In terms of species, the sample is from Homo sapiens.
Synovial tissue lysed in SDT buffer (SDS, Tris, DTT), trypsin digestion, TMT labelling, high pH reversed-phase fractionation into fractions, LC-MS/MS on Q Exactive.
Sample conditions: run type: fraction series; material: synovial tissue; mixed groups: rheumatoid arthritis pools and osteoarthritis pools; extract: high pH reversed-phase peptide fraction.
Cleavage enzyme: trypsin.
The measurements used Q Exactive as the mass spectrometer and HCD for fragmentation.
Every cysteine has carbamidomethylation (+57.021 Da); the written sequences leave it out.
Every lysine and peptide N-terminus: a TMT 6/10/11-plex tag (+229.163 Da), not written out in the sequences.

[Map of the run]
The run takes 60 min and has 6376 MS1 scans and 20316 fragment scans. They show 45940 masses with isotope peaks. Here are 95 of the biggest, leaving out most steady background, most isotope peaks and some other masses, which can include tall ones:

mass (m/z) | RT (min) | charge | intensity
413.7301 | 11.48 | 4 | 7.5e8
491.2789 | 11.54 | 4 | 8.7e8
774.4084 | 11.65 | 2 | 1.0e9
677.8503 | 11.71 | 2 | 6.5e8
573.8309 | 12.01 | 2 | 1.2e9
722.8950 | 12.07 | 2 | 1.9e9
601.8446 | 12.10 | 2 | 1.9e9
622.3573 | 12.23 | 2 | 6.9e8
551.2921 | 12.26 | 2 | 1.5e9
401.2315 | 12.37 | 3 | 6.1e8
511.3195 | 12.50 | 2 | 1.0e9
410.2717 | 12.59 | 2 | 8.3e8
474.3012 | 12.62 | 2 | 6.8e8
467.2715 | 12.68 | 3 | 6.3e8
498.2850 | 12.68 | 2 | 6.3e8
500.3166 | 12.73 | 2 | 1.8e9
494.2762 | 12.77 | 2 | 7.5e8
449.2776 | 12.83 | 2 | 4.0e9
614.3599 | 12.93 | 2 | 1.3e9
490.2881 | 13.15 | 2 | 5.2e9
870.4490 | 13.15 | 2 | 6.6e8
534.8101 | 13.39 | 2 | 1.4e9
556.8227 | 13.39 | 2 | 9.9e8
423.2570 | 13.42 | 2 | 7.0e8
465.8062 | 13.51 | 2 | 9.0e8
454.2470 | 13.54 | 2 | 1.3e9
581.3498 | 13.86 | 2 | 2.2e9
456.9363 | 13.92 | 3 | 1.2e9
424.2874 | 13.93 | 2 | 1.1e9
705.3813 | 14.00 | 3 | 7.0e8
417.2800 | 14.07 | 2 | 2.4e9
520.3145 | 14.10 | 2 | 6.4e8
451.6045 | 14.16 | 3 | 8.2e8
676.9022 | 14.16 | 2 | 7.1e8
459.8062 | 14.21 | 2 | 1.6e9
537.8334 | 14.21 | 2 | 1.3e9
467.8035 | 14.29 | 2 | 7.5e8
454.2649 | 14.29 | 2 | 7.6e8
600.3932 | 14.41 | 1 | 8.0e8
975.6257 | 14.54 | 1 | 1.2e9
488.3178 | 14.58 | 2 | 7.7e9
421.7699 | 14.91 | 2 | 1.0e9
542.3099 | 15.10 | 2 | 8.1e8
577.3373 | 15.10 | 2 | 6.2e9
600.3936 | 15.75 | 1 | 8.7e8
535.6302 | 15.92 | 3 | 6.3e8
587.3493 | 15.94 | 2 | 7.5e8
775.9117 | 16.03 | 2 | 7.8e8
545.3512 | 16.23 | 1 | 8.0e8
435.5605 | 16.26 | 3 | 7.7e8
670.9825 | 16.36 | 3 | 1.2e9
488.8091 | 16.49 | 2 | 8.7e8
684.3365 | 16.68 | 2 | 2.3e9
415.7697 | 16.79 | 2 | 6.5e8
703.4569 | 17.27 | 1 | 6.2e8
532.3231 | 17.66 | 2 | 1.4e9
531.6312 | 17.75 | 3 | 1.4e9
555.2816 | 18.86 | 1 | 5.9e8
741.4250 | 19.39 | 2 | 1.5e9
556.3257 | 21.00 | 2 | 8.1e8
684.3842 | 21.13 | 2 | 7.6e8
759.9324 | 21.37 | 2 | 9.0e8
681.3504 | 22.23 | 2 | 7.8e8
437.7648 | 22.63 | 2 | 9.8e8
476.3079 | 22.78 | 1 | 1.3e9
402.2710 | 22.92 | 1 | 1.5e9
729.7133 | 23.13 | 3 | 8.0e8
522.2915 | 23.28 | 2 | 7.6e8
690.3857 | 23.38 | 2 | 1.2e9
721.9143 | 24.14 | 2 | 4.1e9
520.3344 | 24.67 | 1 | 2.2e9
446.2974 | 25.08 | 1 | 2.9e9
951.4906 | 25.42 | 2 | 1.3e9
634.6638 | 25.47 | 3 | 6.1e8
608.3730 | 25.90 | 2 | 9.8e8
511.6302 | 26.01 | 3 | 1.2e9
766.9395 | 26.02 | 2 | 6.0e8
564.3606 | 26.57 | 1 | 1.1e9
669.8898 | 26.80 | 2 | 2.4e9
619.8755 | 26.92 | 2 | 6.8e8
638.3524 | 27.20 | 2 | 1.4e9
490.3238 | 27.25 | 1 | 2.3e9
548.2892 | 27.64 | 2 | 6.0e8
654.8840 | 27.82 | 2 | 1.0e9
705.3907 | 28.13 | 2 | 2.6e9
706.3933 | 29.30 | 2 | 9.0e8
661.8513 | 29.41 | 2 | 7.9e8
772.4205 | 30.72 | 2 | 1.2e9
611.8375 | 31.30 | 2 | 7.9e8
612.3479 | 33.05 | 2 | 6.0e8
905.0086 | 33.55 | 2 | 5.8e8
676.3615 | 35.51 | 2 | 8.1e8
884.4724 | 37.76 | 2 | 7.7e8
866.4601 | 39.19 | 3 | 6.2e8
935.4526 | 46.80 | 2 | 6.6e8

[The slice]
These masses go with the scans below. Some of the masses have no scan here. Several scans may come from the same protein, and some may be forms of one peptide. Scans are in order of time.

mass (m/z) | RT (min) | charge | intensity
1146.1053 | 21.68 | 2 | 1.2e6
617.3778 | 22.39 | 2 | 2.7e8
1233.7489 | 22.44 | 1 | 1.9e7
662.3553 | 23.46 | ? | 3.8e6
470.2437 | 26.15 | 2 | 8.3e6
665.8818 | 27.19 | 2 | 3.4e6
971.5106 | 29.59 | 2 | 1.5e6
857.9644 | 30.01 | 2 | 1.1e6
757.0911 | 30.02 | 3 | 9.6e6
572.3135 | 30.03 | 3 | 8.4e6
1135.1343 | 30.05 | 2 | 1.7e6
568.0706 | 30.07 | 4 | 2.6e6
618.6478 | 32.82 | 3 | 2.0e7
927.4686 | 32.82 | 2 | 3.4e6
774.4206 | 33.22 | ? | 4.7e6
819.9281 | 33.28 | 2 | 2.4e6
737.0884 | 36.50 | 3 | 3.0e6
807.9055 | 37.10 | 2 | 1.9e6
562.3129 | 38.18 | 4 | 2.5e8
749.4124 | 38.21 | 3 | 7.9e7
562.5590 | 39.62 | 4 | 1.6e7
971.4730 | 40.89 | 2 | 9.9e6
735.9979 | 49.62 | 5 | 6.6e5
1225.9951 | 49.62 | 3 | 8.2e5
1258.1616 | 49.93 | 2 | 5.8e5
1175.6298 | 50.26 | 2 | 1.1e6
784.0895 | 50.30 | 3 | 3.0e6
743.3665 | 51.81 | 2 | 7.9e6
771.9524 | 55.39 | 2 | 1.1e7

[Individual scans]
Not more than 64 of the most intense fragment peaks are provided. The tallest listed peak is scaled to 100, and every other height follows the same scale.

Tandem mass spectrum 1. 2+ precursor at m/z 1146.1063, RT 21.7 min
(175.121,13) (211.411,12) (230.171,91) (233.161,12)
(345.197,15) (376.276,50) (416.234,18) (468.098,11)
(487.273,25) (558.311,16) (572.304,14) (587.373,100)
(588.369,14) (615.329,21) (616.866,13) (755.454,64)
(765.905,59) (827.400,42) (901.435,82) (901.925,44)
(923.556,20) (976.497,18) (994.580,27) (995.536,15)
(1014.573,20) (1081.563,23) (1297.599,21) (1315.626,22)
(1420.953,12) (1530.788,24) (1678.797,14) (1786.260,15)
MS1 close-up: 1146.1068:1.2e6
Putative peptide: DAAAGPDVGAAGDAPAPAPNK
ID confidence: high, 99%
Source protein: Diacylglycerol O-acyltransferase 1 (DGAT1, O75907)
Assignments:
y3: 587.373
whole tag: 230.171
y5: 755.454
y1: 376.276
b7: 827.400
y8: 994.580
b3: 487.273
b5: 615.329
b13: 1297.599
y7: 923.556
b2: 416.234
b4: 558.311
b1: 345.197

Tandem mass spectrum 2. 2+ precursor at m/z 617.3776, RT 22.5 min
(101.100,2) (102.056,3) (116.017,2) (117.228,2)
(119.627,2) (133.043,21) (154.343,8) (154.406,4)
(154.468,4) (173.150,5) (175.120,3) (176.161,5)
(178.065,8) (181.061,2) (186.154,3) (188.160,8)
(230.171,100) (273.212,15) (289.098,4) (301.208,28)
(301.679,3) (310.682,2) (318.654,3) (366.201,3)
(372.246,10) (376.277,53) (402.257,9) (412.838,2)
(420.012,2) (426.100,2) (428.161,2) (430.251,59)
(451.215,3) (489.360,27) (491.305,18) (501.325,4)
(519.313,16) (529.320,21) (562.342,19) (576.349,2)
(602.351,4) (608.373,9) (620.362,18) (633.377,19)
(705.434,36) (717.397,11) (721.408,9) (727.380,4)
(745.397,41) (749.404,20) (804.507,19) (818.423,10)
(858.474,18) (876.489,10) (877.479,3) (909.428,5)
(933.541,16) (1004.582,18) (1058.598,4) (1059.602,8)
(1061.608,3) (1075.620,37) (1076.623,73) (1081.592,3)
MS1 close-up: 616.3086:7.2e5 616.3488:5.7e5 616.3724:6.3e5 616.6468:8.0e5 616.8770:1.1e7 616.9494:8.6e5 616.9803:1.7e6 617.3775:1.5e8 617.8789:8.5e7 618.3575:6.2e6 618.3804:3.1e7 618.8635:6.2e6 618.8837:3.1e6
Putative peptide: AEVSELK
ID confidence: fairly high, 95%
Source protein: Tropomyosin alpha-4 chain (TPM4, P67936) (or a close relative)
Assignments:
whole tag: 230.171
b2: 430.251
y1: 376.277
b5: 745.397
y4: 705.434
b1: 301.208
y2: 489.360
b3: 529.320
y5: 804.507
b6: 858.474
y6: 933.541
a1: 273.212
a5: 717.397
a2: 402.257
precursor-H2O^2: 608.373
a3: 501.325
b5-H2O: 727.380
immonium E: 102.056

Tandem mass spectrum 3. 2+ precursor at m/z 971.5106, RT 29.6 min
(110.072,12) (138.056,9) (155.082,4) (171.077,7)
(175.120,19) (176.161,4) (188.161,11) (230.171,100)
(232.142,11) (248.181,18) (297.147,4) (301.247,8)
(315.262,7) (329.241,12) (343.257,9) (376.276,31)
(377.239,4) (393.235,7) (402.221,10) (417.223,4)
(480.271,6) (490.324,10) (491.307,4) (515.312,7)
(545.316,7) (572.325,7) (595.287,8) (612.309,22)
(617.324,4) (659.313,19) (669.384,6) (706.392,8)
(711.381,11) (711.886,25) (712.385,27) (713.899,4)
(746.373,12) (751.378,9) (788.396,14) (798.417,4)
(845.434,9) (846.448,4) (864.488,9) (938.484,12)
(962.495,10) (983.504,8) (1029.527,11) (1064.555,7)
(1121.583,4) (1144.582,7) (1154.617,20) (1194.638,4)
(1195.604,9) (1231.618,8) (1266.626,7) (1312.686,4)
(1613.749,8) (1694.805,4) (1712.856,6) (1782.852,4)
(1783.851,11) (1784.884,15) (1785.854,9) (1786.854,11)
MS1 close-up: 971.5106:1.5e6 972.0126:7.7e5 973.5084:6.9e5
Putative peptide: VDTQPNVLHNDPHAR
ID confidence: fairly high, 90%
Source protein: Glycoprotein-N-acetylgalactosamine 3-beta-galactosyltransferase 1 (C1GALT1, Q9NS00)
Assignments:
whole tag: 230.171
y1: 175.120
immonium H: 110.072
b1: 329.241
precursor-H2O^2: 962.495
a1: 301.247
y5: 595.287
b3: 545.316
y4: 480.271

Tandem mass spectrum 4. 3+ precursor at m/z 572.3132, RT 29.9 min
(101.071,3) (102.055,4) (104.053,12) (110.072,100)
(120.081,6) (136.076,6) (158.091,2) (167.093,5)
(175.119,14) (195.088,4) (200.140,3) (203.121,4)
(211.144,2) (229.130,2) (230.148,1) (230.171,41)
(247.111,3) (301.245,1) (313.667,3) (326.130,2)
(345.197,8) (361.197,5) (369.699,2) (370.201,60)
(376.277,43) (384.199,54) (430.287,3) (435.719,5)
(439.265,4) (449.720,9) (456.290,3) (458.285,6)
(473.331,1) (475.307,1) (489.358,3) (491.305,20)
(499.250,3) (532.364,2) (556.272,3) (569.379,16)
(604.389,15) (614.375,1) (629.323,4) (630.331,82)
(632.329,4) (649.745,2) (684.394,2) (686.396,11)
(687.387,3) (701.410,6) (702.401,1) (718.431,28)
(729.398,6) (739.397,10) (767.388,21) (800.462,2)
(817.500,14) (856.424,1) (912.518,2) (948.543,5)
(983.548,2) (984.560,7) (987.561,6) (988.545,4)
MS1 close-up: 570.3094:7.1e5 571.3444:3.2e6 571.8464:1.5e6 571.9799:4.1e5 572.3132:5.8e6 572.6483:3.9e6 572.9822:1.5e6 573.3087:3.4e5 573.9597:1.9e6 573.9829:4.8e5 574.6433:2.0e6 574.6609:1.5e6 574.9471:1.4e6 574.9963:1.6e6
Putative peptide: DIDGHMVNLDK
ID confidence: high, 99%
Source protein: Phospholipid hydroperoxide glutathione peroxidase GPX4 (GPX4, P36969)
Assignments:
immonium H: 110.072
b4: 630.331
b5^2: 384.199
y1: 376.277
whole tag: 230.171
y4: 718.431
b5: 767.388
y2: 491.305
y3: 604.389
y5: 817.500
immonium M: 104.053
a5: 739.397
b6^2: 449.720
b1: 345.197
b2: 458.285
y4-NH3: 701.410
y6: 948.543
int GH-CO: 167.093
y9^2: 629.323
int GH: 195.088
b7^2: 499.250
b8^2: 556.272
a2: 430.287
int GHM: 326.130
y5-NH3: 800.462

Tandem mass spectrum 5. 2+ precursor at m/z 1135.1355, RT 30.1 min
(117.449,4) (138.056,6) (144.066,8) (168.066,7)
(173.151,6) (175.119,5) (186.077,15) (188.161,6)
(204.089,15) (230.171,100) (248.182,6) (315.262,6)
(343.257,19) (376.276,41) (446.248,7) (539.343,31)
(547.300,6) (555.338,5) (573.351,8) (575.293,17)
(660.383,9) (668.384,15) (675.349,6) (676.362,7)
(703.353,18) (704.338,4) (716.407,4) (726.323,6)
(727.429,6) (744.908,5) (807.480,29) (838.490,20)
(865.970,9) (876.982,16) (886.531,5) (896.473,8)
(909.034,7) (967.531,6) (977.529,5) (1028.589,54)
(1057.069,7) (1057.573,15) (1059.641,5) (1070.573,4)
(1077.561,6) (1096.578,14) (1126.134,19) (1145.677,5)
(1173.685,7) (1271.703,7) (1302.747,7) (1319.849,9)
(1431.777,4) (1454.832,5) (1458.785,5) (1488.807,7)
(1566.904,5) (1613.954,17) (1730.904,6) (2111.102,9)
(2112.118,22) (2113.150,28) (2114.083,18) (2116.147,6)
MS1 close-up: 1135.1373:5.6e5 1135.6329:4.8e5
Putative peptide: SEEQLKEEGIEYK
ID confidence: high, 99%
Source protein: Dihydrolipoyl dehydrogenase, mitochondrial (DLD, P09622)
Assignments:
whole tag: 230.171
y1: 376.276
y2: 539.343
y5: 838.490
precursor-H2O^2: 1126.134
b4: 703.353
b3: 575.293
y3: 668.384
y7: 1096.578
b11^2: 865.970
b2: 446.248
b6: 1173.685
b7: 1302.747
b9: 1488.807
y6: 967.531
b11: 1730.904
a3: 547.300
y8^2: 727.429
y9: 1566.904
b9^2: 744.908
b8: 1431.777
b8^2: 716.407

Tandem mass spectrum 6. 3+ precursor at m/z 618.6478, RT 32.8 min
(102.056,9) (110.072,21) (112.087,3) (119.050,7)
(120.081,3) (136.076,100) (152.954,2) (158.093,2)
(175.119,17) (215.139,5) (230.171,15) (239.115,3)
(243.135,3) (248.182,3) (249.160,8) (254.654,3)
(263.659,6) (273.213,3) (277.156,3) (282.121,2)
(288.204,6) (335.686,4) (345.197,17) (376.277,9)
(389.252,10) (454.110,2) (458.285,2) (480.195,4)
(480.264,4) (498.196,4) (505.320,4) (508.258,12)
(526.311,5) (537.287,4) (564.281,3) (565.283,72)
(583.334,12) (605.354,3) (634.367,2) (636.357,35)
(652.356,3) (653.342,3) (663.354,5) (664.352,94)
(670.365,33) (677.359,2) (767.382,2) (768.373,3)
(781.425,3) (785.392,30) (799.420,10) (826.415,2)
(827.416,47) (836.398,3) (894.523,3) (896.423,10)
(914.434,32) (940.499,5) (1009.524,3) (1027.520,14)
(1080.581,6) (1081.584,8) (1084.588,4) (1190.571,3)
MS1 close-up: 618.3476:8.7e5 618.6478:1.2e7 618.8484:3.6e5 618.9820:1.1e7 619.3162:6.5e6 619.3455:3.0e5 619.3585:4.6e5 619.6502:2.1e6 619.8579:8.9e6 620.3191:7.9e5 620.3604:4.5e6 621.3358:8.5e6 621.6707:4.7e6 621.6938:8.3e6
Putative peptide: DYGVYLEDSGHTLR
ID confidence: high, 99%
Source protein: Peroxiredoxin-4 (PRDX4, Q13162)
Assignments:
immonium Y: 136.076
b4: 664.352
b3: 565.283
b5: 827.416
a4: 636.357
y6: 670.365
y8: 914.434
y7: 785.392
immonium H: 110.072
y1: 175.119
b1: 345.197
whole tag: 230.171
y9: 1027.520
y5: 583.334
b2: 508.258
y3: 389.252
a5: 799.420
y8-H2O: 896.423
immonium E: 102.056
int YL-CO: 249.160
y4^2: 263.659
y2: 288.204
y4: 526.311
int TL: 215.139
b6: 940.499
a2: 480.264
y6^2: 335.686
a3: 537.287
int YL: 277.156
y4-H2O^2: 254.654
y7-NH3: 768.373
int LE: 243.135
y6-H2O: 652.356
immonium R-NH3: 112.087
int HT: 239.115
y6-NH3: 653.342
y1-NH3: 158.093
y7-H2O: 767.382
int SGH: 282.121

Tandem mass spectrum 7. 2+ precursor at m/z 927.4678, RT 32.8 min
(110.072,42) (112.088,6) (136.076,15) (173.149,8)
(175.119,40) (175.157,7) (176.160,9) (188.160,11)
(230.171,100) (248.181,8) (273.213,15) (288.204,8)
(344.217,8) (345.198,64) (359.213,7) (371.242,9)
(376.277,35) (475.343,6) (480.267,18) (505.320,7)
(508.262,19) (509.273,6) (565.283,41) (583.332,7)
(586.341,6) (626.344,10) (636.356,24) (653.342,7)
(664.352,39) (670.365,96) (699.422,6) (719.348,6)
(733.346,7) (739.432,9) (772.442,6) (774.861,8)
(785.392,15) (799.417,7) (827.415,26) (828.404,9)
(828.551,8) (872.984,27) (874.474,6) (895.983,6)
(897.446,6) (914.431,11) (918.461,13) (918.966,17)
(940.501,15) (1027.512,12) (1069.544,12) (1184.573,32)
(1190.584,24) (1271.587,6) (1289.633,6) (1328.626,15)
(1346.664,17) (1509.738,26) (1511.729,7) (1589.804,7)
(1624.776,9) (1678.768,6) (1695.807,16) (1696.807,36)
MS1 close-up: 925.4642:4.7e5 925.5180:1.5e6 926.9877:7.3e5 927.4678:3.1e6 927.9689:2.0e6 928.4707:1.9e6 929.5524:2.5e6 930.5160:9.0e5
The same neutral mass as scan 6, at another charge and at about the same time. The peaks in common include scan 6's b6, y1, y2, y5, y6, y7, y8 and y9.
Putative peptide: DYGVYLEDSGHTLR
ID confidence: high, 99%
Source protein: Peroxiredoxin-4 (PRDX4, Q13162)
Assignments:
whole tag: 230.171
y6: 670.365
b1: 345.198
immonium H: 110.072
b3: 565.283
y1: 175.119
b4: 664.352
b8: 1184.573
b5: 827.415
y13: 1509.738
y10: 1190.584
a4: 636.356
b2: 508.262
a2: 480.267
y12: 1346.664
precursor-H2O^2 M+1: 918.966
immonium Y: 136.076
b6: 940.501
b10: 1328.626
y7: 785.392
precursor-H2O^2: 918.461
y9: 1027.512
b7: 1069.544
y8: 914.431
y3-H2O: 371.242
y2: 288.204
b12-H2O^2: 774.861
y6-NH3: 653.342
a5: 799.417
b11^2: 733.346
y5: 583.332
immonium R-NH3: 112.088

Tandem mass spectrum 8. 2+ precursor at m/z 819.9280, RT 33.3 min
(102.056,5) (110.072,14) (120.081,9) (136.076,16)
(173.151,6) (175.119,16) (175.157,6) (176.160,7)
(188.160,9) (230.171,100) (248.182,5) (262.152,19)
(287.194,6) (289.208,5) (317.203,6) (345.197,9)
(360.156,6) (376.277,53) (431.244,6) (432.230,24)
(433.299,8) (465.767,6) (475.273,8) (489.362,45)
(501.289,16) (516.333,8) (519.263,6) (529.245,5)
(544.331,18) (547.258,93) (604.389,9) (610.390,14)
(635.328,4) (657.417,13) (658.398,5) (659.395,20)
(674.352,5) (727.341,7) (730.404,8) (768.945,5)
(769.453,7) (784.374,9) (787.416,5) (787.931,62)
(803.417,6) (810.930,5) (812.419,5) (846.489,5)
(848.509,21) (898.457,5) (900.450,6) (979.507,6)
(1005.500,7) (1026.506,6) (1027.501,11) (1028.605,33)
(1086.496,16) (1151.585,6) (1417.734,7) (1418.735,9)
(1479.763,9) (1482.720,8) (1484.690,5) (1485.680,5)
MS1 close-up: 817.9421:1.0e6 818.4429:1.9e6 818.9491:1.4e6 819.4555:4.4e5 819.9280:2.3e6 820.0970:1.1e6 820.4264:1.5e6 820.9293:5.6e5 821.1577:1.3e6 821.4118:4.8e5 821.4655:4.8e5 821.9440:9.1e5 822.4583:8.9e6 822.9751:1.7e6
Putative peptide: SDDPM[Oxidation]PFDIK
ID confidence: high, 99%
Source protein: Carbonyl reductase [NADPH] 3 (CBR3, O75828)
Assignments:
whole tag: 230.171
b3: 547.258
precursor-CH4SO^2: 787.931
y1: 376.277
y2: 489.362
y7-CH4SO: 1028.605
b2: 432.230
y5: 848.509
b8-CH4SO: 1086.496
immonium F: 120.081
y3: 604.389
b1: 317.203
a3: 519.263
int PFD: 360.156
a1: 289.208
precursor-H2O^2: 810.930
b3-H2O: 529.245

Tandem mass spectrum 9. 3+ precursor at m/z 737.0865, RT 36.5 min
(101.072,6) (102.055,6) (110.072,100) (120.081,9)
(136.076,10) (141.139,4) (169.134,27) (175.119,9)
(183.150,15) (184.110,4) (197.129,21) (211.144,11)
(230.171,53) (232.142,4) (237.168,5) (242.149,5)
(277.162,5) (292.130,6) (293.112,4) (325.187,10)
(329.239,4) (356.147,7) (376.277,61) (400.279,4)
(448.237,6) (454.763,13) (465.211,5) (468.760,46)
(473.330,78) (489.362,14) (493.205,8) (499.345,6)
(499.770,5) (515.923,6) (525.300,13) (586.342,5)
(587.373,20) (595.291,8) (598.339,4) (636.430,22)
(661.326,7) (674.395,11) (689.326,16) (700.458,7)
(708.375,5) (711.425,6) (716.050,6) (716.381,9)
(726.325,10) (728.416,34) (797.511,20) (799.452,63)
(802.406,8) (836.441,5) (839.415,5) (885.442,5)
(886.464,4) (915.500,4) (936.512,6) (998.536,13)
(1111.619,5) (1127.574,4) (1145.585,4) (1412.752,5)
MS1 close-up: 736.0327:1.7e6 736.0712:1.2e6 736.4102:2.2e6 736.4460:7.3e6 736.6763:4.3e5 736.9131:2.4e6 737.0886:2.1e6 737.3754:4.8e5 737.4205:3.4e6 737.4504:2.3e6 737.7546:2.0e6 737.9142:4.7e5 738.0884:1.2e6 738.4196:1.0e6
Putative peptide: unassigned

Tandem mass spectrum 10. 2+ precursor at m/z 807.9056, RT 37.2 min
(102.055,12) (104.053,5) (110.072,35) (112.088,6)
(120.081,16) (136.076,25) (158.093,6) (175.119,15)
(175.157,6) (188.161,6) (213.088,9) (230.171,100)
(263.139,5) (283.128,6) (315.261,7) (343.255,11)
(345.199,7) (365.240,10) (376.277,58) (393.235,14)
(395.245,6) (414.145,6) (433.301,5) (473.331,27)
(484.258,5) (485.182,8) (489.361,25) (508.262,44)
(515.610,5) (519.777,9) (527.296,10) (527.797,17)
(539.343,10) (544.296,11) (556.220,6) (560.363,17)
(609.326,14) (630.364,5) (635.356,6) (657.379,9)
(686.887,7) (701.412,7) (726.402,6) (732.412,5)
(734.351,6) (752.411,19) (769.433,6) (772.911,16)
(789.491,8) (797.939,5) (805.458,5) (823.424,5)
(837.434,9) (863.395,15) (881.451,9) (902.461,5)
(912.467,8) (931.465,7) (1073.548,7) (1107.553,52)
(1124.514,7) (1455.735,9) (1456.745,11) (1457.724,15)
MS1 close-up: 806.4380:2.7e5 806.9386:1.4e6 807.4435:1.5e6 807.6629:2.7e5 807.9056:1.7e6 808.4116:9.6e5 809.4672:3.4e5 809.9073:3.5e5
Putative peptide: YDPEEPIYFGR
ID confidence: high, 99%
Source protein: Glycoprotein-N-acetylgalactosamine 3-beta-galactosyltransferase 1 (C1GALT1, Q9NS00)
Assignments:
whole tag: 230.171
y9: 1107.553
b2: 508.262
immonium Y: 136.076
y6: 752.411
immonium F: 120.081
b5: 863.395
y1: 175.119
b1: 393.235
immonium E: 102.055
a1: 365.240
y7: 881.451
b7: 1073.548
y1-NH3: 158.093
b4: 734.351
immonium R-NH3: 112.088

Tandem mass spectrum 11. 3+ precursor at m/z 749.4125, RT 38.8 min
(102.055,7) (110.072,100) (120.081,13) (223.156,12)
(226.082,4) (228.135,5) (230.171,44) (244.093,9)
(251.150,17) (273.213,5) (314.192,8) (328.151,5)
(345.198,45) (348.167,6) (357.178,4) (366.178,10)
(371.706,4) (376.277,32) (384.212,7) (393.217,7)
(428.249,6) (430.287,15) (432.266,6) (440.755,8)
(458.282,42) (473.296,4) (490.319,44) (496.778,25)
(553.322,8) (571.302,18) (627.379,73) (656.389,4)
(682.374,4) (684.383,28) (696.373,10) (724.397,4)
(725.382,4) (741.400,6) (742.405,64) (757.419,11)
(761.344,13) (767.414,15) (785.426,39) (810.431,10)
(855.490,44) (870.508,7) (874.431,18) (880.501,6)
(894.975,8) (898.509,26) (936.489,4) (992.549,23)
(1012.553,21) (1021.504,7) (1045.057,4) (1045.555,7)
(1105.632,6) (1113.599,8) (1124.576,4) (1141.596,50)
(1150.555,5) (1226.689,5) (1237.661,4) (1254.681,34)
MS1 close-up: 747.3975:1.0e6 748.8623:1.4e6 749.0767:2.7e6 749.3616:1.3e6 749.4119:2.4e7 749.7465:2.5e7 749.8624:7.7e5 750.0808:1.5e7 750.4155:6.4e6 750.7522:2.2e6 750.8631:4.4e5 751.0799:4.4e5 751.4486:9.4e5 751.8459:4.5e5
Putative peptide: DLPETLNELHLDHNK
ID confidence: high, 99%
Source protein: Biglycan (BGN, P21810)
Assignments:
immonium H: 110.072
y3: 627.379
y4: 742.405
b8: 1141.596
b1: 345.198
y2: 490.319
y5: 855.490
whole tag: 230.171
b2: 458.282
b5: 785.426
b9: 1254.681
y1: 376.277
b4: 684.383
b6: 898.509
y6^2: 496.778
y6: 992.549
b7: 1012.553
int LH: 251.150
b5-H2O: 767.414
a2: 430.287
int LH-CO: 223.156
b12^2: 810.431
int HLD: 366.178
b10^2: 696.373
int NE: 244.093
a8: 1113.599
y3^2: 314.192
y13^2: 894.975
y7^2: 553.322
immonium E: 102.055
b6-H2O: 880.501
y7: 1105.632
y5^2: 428.249
int LN: 228.135
a9: 1226.689
int PET: 328.151
y4^2: 371.706
y4-NH3: 725.382
y2-NH3: 473.296
int LNE: 357.178
y4-H2O: 724.397
int NE-H2O: 226.082
b8-NH3: 1124.576
b9-NH3: 1237.661

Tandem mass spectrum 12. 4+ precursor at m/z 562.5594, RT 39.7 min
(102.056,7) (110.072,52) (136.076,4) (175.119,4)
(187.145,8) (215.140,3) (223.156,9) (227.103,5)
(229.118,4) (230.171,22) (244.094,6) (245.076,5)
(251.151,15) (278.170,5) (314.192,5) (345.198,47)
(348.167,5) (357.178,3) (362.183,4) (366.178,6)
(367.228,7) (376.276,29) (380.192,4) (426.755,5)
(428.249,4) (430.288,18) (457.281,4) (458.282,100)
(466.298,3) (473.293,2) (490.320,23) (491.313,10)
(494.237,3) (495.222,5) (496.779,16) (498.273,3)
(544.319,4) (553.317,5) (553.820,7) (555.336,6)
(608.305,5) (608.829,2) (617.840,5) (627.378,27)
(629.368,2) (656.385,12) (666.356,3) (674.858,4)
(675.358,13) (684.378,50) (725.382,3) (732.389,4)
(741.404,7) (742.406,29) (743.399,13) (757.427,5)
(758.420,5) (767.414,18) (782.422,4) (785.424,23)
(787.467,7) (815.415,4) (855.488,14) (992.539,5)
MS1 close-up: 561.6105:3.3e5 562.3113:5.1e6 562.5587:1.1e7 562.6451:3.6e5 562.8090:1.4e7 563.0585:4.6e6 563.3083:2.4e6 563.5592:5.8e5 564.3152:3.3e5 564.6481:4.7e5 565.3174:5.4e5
Relative to scan 11, this peptide measures about 0.99 Da heavier. The peaks in common include scan 11's y2, y3, y3^2, y4, y5, y5^2, y6^2 and y7^2.
Putative peptide: DLPETLN[Deamidated]ELHLDHNK
ID confidence: fairly high, 85%
Lower-ranked matches: DLPETLNELHLDHNK at M+1 [very low, 10%]
The 1 Da shift has two readings: isotope or deamidation.
Source protein: Biglycan (BGN, P21810)
Assignments, taking the likeliest candidate:
b2: 458.282
immonium H: 110.072
b4: 684.378
b1: 345.198
y4: 742.406
y1: 376.276
y3: 627.378
y2: 490.320
b5: 785.424
whole tag: 230.171
a2: 430.288
b5-H2O: 767.414
y6^2: 496.779
int LH: 251.151
y5: 855.488
y9^2: 675.358
a4: 656.385
int LH-CO: 223.156
int TL-CO: 187.145
immonium E: 102.056
b3: 555.336
int HLD: 366.178
int N[Deamidated]ELH: 495.222
a5: 757.427
int N[Deamidated]E: 245.076
y3^2: 314.192
int PE: 227.103
y8^2: 617.840
y7^2: 553.317
int LN[Deamidated]: 229.118
int ELH: 380.192
y7-H2O^2: 544.319
y5^2: 428.249
y11^2: 782.422
int ELH-H2O: 362.183
y4-NH3: 725.382
int TL: 215.140
y2-NH3: 473.293

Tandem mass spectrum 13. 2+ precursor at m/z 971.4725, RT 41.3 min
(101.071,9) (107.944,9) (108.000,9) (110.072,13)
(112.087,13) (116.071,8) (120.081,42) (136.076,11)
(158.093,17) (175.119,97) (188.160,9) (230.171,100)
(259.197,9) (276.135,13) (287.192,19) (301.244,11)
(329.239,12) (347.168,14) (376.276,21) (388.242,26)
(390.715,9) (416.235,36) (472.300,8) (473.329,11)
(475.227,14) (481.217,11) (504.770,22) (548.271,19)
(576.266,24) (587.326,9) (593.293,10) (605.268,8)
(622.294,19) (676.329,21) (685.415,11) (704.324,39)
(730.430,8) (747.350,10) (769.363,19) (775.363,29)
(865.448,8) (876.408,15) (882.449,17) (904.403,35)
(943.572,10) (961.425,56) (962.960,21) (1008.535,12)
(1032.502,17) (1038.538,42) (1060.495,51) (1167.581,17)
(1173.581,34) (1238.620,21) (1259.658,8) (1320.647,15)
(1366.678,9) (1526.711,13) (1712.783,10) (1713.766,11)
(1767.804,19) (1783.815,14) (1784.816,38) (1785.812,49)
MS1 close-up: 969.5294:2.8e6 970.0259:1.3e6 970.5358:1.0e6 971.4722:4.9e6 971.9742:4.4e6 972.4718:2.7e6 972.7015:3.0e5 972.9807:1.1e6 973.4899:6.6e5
Putative peptide: GECQAEGVLFFQGDR
ID confidence: high, 99%
Source protein: Hemopexin (HPX, P02790)
Assignments:
whole tag: 230.171
y1: 175.119
b7: 961.425
b8: 1060.495
y9: 1038.538
immonium F: 120.081
b4: 704.324
b2: 416.235
b6: 904.403
b9: 1173.581
b5: 775.363
a2: 388.242
b3: 576.266
a4: 676.329
precursor-NH3^2: 962.960
y11: 1238.620
b1: 287.192
a3: 548.271
y5: 622.294
y6: 769.363
y7: 882.449
y1-NH3: 158.093
y10: 1167.581
a8: 1032.502
a6: 876.408
b10: 1320.647
y4: 475.227
y3: 347.168
y13: 1526.711
immonium R-NH3: 112.087
int FQ: 276.135
y12: 1366.678
immonium Q: 101.071
a1: 259.197
y5-NH3: 605.268

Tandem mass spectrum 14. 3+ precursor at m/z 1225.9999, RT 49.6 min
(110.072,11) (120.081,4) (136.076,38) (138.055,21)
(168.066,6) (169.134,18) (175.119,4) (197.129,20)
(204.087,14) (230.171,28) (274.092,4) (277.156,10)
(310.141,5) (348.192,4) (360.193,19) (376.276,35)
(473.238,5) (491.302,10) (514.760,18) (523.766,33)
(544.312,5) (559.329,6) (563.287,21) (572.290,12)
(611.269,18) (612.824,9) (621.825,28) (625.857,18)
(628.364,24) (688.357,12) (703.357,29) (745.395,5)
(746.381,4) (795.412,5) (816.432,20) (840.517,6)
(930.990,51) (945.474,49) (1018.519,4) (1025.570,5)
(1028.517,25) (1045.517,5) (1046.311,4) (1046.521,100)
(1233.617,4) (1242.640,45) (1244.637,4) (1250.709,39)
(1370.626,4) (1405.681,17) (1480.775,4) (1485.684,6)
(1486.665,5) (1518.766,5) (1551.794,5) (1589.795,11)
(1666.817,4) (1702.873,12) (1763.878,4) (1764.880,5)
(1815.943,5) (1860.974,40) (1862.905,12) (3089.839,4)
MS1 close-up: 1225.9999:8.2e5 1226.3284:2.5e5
Putative peptide: TVEEGAETPVYLALLPPDATEPQGQLVHDK
ID confidence: fairly high, 90%
Source protein: Carbonyl reductase [NADPH] 3 (CBR3, O75828)
Assignments:
b8: 1046.521
y15^2: 930.990
b7: 945.474
b10: 1242.640
y15: 1860.974
y9: 1250.709
immonium Y: 136.076
y1: 376.276
whole tag: 230.171
b8-H2O: 1028.517
y3: 628.364
b6: 816.432
int PV: 197.129
int PVY: 360.193
int PPDATE: 611.269
int PV-CO: 169.134
y9^2: 625.857
immonium H: 110.072
int YL: 277.156
y2: 491.302
y5: 840.517
b3: 559.329
int PVYLA: 544.312
b5: 745.395
int PPD: 310.141
int YLA: 348.192

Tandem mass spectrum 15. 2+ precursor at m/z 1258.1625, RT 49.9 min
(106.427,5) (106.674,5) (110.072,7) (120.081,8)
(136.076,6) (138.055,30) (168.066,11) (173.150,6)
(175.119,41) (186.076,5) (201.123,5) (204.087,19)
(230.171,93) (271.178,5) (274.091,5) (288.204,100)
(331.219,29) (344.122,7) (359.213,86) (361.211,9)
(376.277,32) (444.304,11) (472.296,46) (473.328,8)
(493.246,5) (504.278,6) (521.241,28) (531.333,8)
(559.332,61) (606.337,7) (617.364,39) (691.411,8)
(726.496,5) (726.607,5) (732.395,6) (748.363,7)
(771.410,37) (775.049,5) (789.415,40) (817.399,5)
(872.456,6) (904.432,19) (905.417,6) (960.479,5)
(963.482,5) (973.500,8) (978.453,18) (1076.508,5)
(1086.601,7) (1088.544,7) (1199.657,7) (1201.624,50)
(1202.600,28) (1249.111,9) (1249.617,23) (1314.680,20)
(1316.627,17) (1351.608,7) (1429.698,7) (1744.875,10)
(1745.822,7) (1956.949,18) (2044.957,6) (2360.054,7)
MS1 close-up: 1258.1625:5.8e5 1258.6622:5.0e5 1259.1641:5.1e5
Putative peptide: EISPDTTLLDLQNNDISELR
ID confidence: high, 99%
Source protein: Biglycan (BGN, P21810)
Assignments:
y2: 288.204
whole tag: 230.171
b1: 359.213
b3: 559.332
y10: 1201.624
b2: 472.296
y1: 175.119
y5: 617.364
b5: 771.410
a1: 331.219
b10: 1314.680
y17: 1956.949
y11: 1316.627
a2: 444.304
y15: 1744.875
b7: 973.500
a3: 531.333
y9: 1088.544
b9: 1199.657
int NND: 344.122
b8: 1086.601
y6: 732.395
b6: 872.456
y4: 504.278
y8: 960.479
y2-NH3: 271.178
int IS: 201.123

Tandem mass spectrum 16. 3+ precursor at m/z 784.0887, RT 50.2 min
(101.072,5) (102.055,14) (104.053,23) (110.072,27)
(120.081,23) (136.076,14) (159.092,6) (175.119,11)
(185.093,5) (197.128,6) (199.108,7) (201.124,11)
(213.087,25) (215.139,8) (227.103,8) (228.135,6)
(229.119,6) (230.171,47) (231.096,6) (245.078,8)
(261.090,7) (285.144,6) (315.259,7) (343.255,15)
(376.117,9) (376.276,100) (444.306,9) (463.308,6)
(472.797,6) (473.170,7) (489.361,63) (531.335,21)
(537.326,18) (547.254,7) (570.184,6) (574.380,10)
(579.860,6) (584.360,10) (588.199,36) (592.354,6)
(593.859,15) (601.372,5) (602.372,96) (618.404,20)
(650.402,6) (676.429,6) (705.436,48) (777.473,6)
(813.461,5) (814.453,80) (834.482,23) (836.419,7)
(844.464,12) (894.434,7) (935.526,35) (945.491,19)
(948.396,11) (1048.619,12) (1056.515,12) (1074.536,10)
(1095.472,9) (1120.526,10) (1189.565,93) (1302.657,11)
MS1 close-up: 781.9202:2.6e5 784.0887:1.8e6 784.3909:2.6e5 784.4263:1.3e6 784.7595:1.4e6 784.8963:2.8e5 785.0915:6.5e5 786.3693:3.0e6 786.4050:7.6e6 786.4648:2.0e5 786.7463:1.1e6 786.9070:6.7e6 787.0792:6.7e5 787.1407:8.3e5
Putative peptide: ITSAPDMEDILTESEIK
ID confidence: high, 99%
Source protein: Translin-associated protein X (TSNAX, Q99598)
Assignments:
y1: 376.276
b4: 602.372
b9: 1189.565
b6: 814.453
y2: 489.361
y4: 705.436
whole tag: 230.171
int PDMED: 588.199
y6: 935.526
int PD: 213.087
y5: 834.482
immonium M: 104.053
b3: 531.335
y3: 618.404
b7: 945.491
b1: 343.255
immonium E: 102.055
y7: 1048.619
int DI-CO: 201.124
b10: 1302.657
a4: 574.380
b8: 1074.536
b4-H2O: 584.360
int DME: 376.117
b2: 444.306
int LT: 215.139
int ED: 245.078
a1: 315.259
int ME: 261.090
int PDME: 473.170
int TE: 231.096
int LT-H2O: 197.128
int DI: 229.119
y3-NH3: 601.372
int PD-CO: 185.093

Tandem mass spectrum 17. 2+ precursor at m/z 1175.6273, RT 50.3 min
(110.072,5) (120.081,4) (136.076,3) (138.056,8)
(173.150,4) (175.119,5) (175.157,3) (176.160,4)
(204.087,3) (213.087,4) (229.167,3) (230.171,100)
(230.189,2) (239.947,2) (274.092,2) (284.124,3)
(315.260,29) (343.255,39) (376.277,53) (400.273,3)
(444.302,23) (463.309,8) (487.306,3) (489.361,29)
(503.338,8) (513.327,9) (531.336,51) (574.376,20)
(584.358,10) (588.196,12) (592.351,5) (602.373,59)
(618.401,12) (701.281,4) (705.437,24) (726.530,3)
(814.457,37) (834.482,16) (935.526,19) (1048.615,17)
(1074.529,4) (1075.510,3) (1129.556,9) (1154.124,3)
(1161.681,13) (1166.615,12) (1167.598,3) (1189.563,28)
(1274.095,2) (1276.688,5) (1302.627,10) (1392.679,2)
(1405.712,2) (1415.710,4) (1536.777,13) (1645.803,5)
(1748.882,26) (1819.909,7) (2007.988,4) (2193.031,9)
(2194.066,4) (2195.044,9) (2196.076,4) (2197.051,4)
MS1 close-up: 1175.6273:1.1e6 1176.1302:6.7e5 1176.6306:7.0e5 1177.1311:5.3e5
The same neutral mass as scan 16, in a different charge state and at about the same time. Shared peaks include scan 16's b9, y1, y2, y3, y4, y5, y6 and y7.
Putative peptide: ITSAPDMEDILTESEIK
ID confidence: high, 99%
Source protein: Translin-associated protein X (TSNAX, Q99598)
Assignments:
whole tag: 230.171
b4: 602.373
y1: 376.277
b3: 531.336
b1: 343.255
b6: 814.457
y2: 489.361
a1: 315.260
b9: 1189.563
y13: 1748.882
y4: 705.437
b2: 444.302
a4: 574.376
y6: 935.526
y7: 1048.615
y5: 834.482
y8: 1161.681
y11: 1536.777
y3: 618.401
precursor-H2O^2: 1166.615
int PDMED: 588.196
b10: 1302.627
b4-H2O: 584.358
b3-H2O: 513.327
a3: 503.338
y14: 1819.909
b13: 1645.803
y16: 2007.988
int PDMEDI: 701.281
b8: 1074.529
b11: 1415.710
int PD: 213.087
int APD: 284.124

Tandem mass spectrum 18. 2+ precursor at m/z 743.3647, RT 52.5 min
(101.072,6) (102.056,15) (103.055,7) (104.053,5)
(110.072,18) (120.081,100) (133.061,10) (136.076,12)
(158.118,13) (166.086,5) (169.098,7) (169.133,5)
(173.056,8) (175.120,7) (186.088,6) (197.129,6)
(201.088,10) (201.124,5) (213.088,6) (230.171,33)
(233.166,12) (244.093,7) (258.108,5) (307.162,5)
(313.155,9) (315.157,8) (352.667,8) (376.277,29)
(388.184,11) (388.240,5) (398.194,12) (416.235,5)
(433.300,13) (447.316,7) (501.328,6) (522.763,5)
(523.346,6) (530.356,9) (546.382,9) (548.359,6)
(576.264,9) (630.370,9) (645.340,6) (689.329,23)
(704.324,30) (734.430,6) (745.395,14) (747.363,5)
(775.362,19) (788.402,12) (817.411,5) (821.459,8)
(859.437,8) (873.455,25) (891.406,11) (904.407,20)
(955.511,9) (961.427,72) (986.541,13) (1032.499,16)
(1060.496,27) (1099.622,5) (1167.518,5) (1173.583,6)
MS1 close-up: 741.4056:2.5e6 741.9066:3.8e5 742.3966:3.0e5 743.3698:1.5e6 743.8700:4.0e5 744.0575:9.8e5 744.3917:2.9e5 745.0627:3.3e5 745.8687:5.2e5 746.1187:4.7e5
Relative to scan 13, this peptide measures about 456.22 Da lighter. The peaks in common include that scan's b2, b3, b4, b5, b6, b7, b8 and b9. Shifted by that mass: scan 13's y6 to 313.155 (y2 here).
Putative peptide: GECQAEGVLFF
ID confidence: high, 99%
Source protein: Hemopexin (HPX, P02790)
Assignments:
immonium F: 120.081
b7: 961.427
whole tag: 230.171
b4: 704.324
b8: 1060.496
b6: 904.407
b5: 775.362
a8: 1032.499
immonium E: 102.056
y2: 313.155
b3: 576.264
immonium Q: 101.072
b9: 1173.583
b2: 416.235
y1: 166.086
int AEG: 258.108
a5: 747.363
a2: 388.240

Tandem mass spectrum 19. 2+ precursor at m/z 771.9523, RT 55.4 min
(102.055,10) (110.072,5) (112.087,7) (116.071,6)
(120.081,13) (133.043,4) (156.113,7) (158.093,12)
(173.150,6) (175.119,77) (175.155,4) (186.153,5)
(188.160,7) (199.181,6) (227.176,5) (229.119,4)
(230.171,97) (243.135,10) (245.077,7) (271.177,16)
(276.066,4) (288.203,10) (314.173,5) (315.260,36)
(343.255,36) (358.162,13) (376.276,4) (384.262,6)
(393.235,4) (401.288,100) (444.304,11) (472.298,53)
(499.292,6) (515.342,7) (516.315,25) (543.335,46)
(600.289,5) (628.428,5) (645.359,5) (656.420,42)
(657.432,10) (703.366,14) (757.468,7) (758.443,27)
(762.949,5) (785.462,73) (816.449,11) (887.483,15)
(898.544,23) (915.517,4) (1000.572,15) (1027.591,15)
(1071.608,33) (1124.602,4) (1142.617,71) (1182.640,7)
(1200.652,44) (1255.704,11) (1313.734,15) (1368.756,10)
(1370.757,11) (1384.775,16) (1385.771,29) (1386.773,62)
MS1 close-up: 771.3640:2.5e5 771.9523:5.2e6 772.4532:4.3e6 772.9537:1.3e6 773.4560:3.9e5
Putative peptide: IQ[Deamidated]AIELEDLLR
ID confidence: high, 99%
Source protein: Biglycan (BGN, P21810)
Assignments:
y3: 401.288
whole tag: 230.171
y1: 175.119
b5: 785.462
b8: 1142.617
b2: 472.298
b3: 543.335
y10: 1200.652
b4: 656.420
b1: 343.255
a1: 315.260
y9: 1071.608
y6: 758.443
y4: 516.315
b6: 898.544
y2-NH3: 271.177
b7: 1027.591
y7: 887.483
y8: 1000.572
int LED: 358.162
y1-NH3: 158.093
b9: 1255.704
a2: 444.304
int IE: 243.135
immonium E: 102.055
y2: 288.203
y10-H2O: 1182.640
a3: 515.342
int ED: 245.077
immonium R-NH3: 112.087
a5: 757.468
int LL-CO: 199.181
y4-NH3: 499.292
y3-NH3: 384.262
a4: 628.428
y5-H2O^2: 314.173
precursor-H2O^2: 762.949
int LL: 227.176
y5: 645.359
int DL: 229.119
b8-H2O: 1124.602

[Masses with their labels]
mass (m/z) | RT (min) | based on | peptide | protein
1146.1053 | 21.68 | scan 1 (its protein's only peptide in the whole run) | DAAAGPDVGAAGDAPAPAPNK | DGAT1 (rests on one peptide)
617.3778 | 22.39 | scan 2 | AEVSELK | TPM4 (or a close relative)
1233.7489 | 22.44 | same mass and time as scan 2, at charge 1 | AEVSELK | TPM4 (or a close relative)
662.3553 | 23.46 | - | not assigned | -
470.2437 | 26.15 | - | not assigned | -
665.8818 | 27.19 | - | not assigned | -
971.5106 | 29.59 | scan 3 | VDTQPNVLHNDPHAR | C1GALT1
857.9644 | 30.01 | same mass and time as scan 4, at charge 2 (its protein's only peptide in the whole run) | DIDGHMVNLDK | GPX4 (rests on one peptide)
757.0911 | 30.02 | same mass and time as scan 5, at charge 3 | SEEQLKEEGIEYK | DLD
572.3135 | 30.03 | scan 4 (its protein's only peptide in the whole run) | DIDGHMVNLDK | GPX4 (rests on one peptide)
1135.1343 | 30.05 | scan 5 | SEEQLKEEGIEYK | DLD
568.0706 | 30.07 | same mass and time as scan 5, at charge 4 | SEEQLKEEGIEYK | DLD
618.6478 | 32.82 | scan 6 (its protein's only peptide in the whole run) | DYGVYLEDSGHTLR | PRDX4 (rests on one peptide)
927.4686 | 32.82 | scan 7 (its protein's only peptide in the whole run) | DYGVYLEDSGHTLR | PRDX4 (rests on one peptide)
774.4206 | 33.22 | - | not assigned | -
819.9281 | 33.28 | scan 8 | SDDPM[Oxidation]PFDIK | CBR3
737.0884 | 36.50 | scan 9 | not assigned | -
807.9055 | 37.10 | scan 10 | YDPEEPIYFGR | C1GALT1
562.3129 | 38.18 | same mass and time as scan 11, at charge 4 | DLPETLNELHLDHNK | BGN
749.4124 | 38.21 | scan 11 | DLPETLNELHLDHNK | BGN
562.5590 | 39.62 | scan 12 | DLPETLN[Deamidated]ELHLDHNK | BGN
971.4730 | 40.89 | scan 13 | GECQAEGVLFFQGDR | HPX
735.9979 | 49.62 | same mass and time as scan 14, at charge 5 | TVEEGAETPVYLALLPPDATEPQGQLVHDK | CBR3
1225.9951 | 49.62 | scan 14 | TVEEGAETPVYLALLPPDATEPQGQLVHDK | CBR3
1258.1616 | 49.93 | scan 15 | EISPDTTLLDLQNNDISELR | BGN
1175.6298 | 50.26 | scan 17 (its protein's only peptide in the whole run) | ITSAPDMEDILTESEIK | TSNAX (rests on one peptide)
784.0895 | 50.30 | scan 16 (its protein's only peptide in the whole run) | ITSAPDMEDILTESEIK | TSNAX (rests on one peptide)
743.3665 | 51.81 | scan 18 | GECQAEGVLFF | HPX
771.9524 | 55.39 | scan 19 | IQ[Deamidated]AIELEDLLR | BGN

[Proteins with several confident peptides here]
- Scans 3 and 10: 2 peptides of Glycoprotein-N-acetylgalactosamine 3-beta-galactosyltransferase 1 (C1GALT1, Q9NS00). These scans cover residues 35-49 and 186-196 of its 363 residues.
- Scans 8 and 14: 2 peptides of Carbonyl reductase [NADPH] 3 (CBR3, O75828). These scans cover residues 97-106 and 243-272 of its 277 residues.
- Scans 11, 12, 15 and 19: 3 peptides of Biglycan (BGN, P21810). These scans cover residues 87-106 and 226-251 of its 368 residues.
- Scans 13 and 18: 2 peptides of Hemopexin (HPX, P02790). These scans cover residues 152-166 of its 462 residues.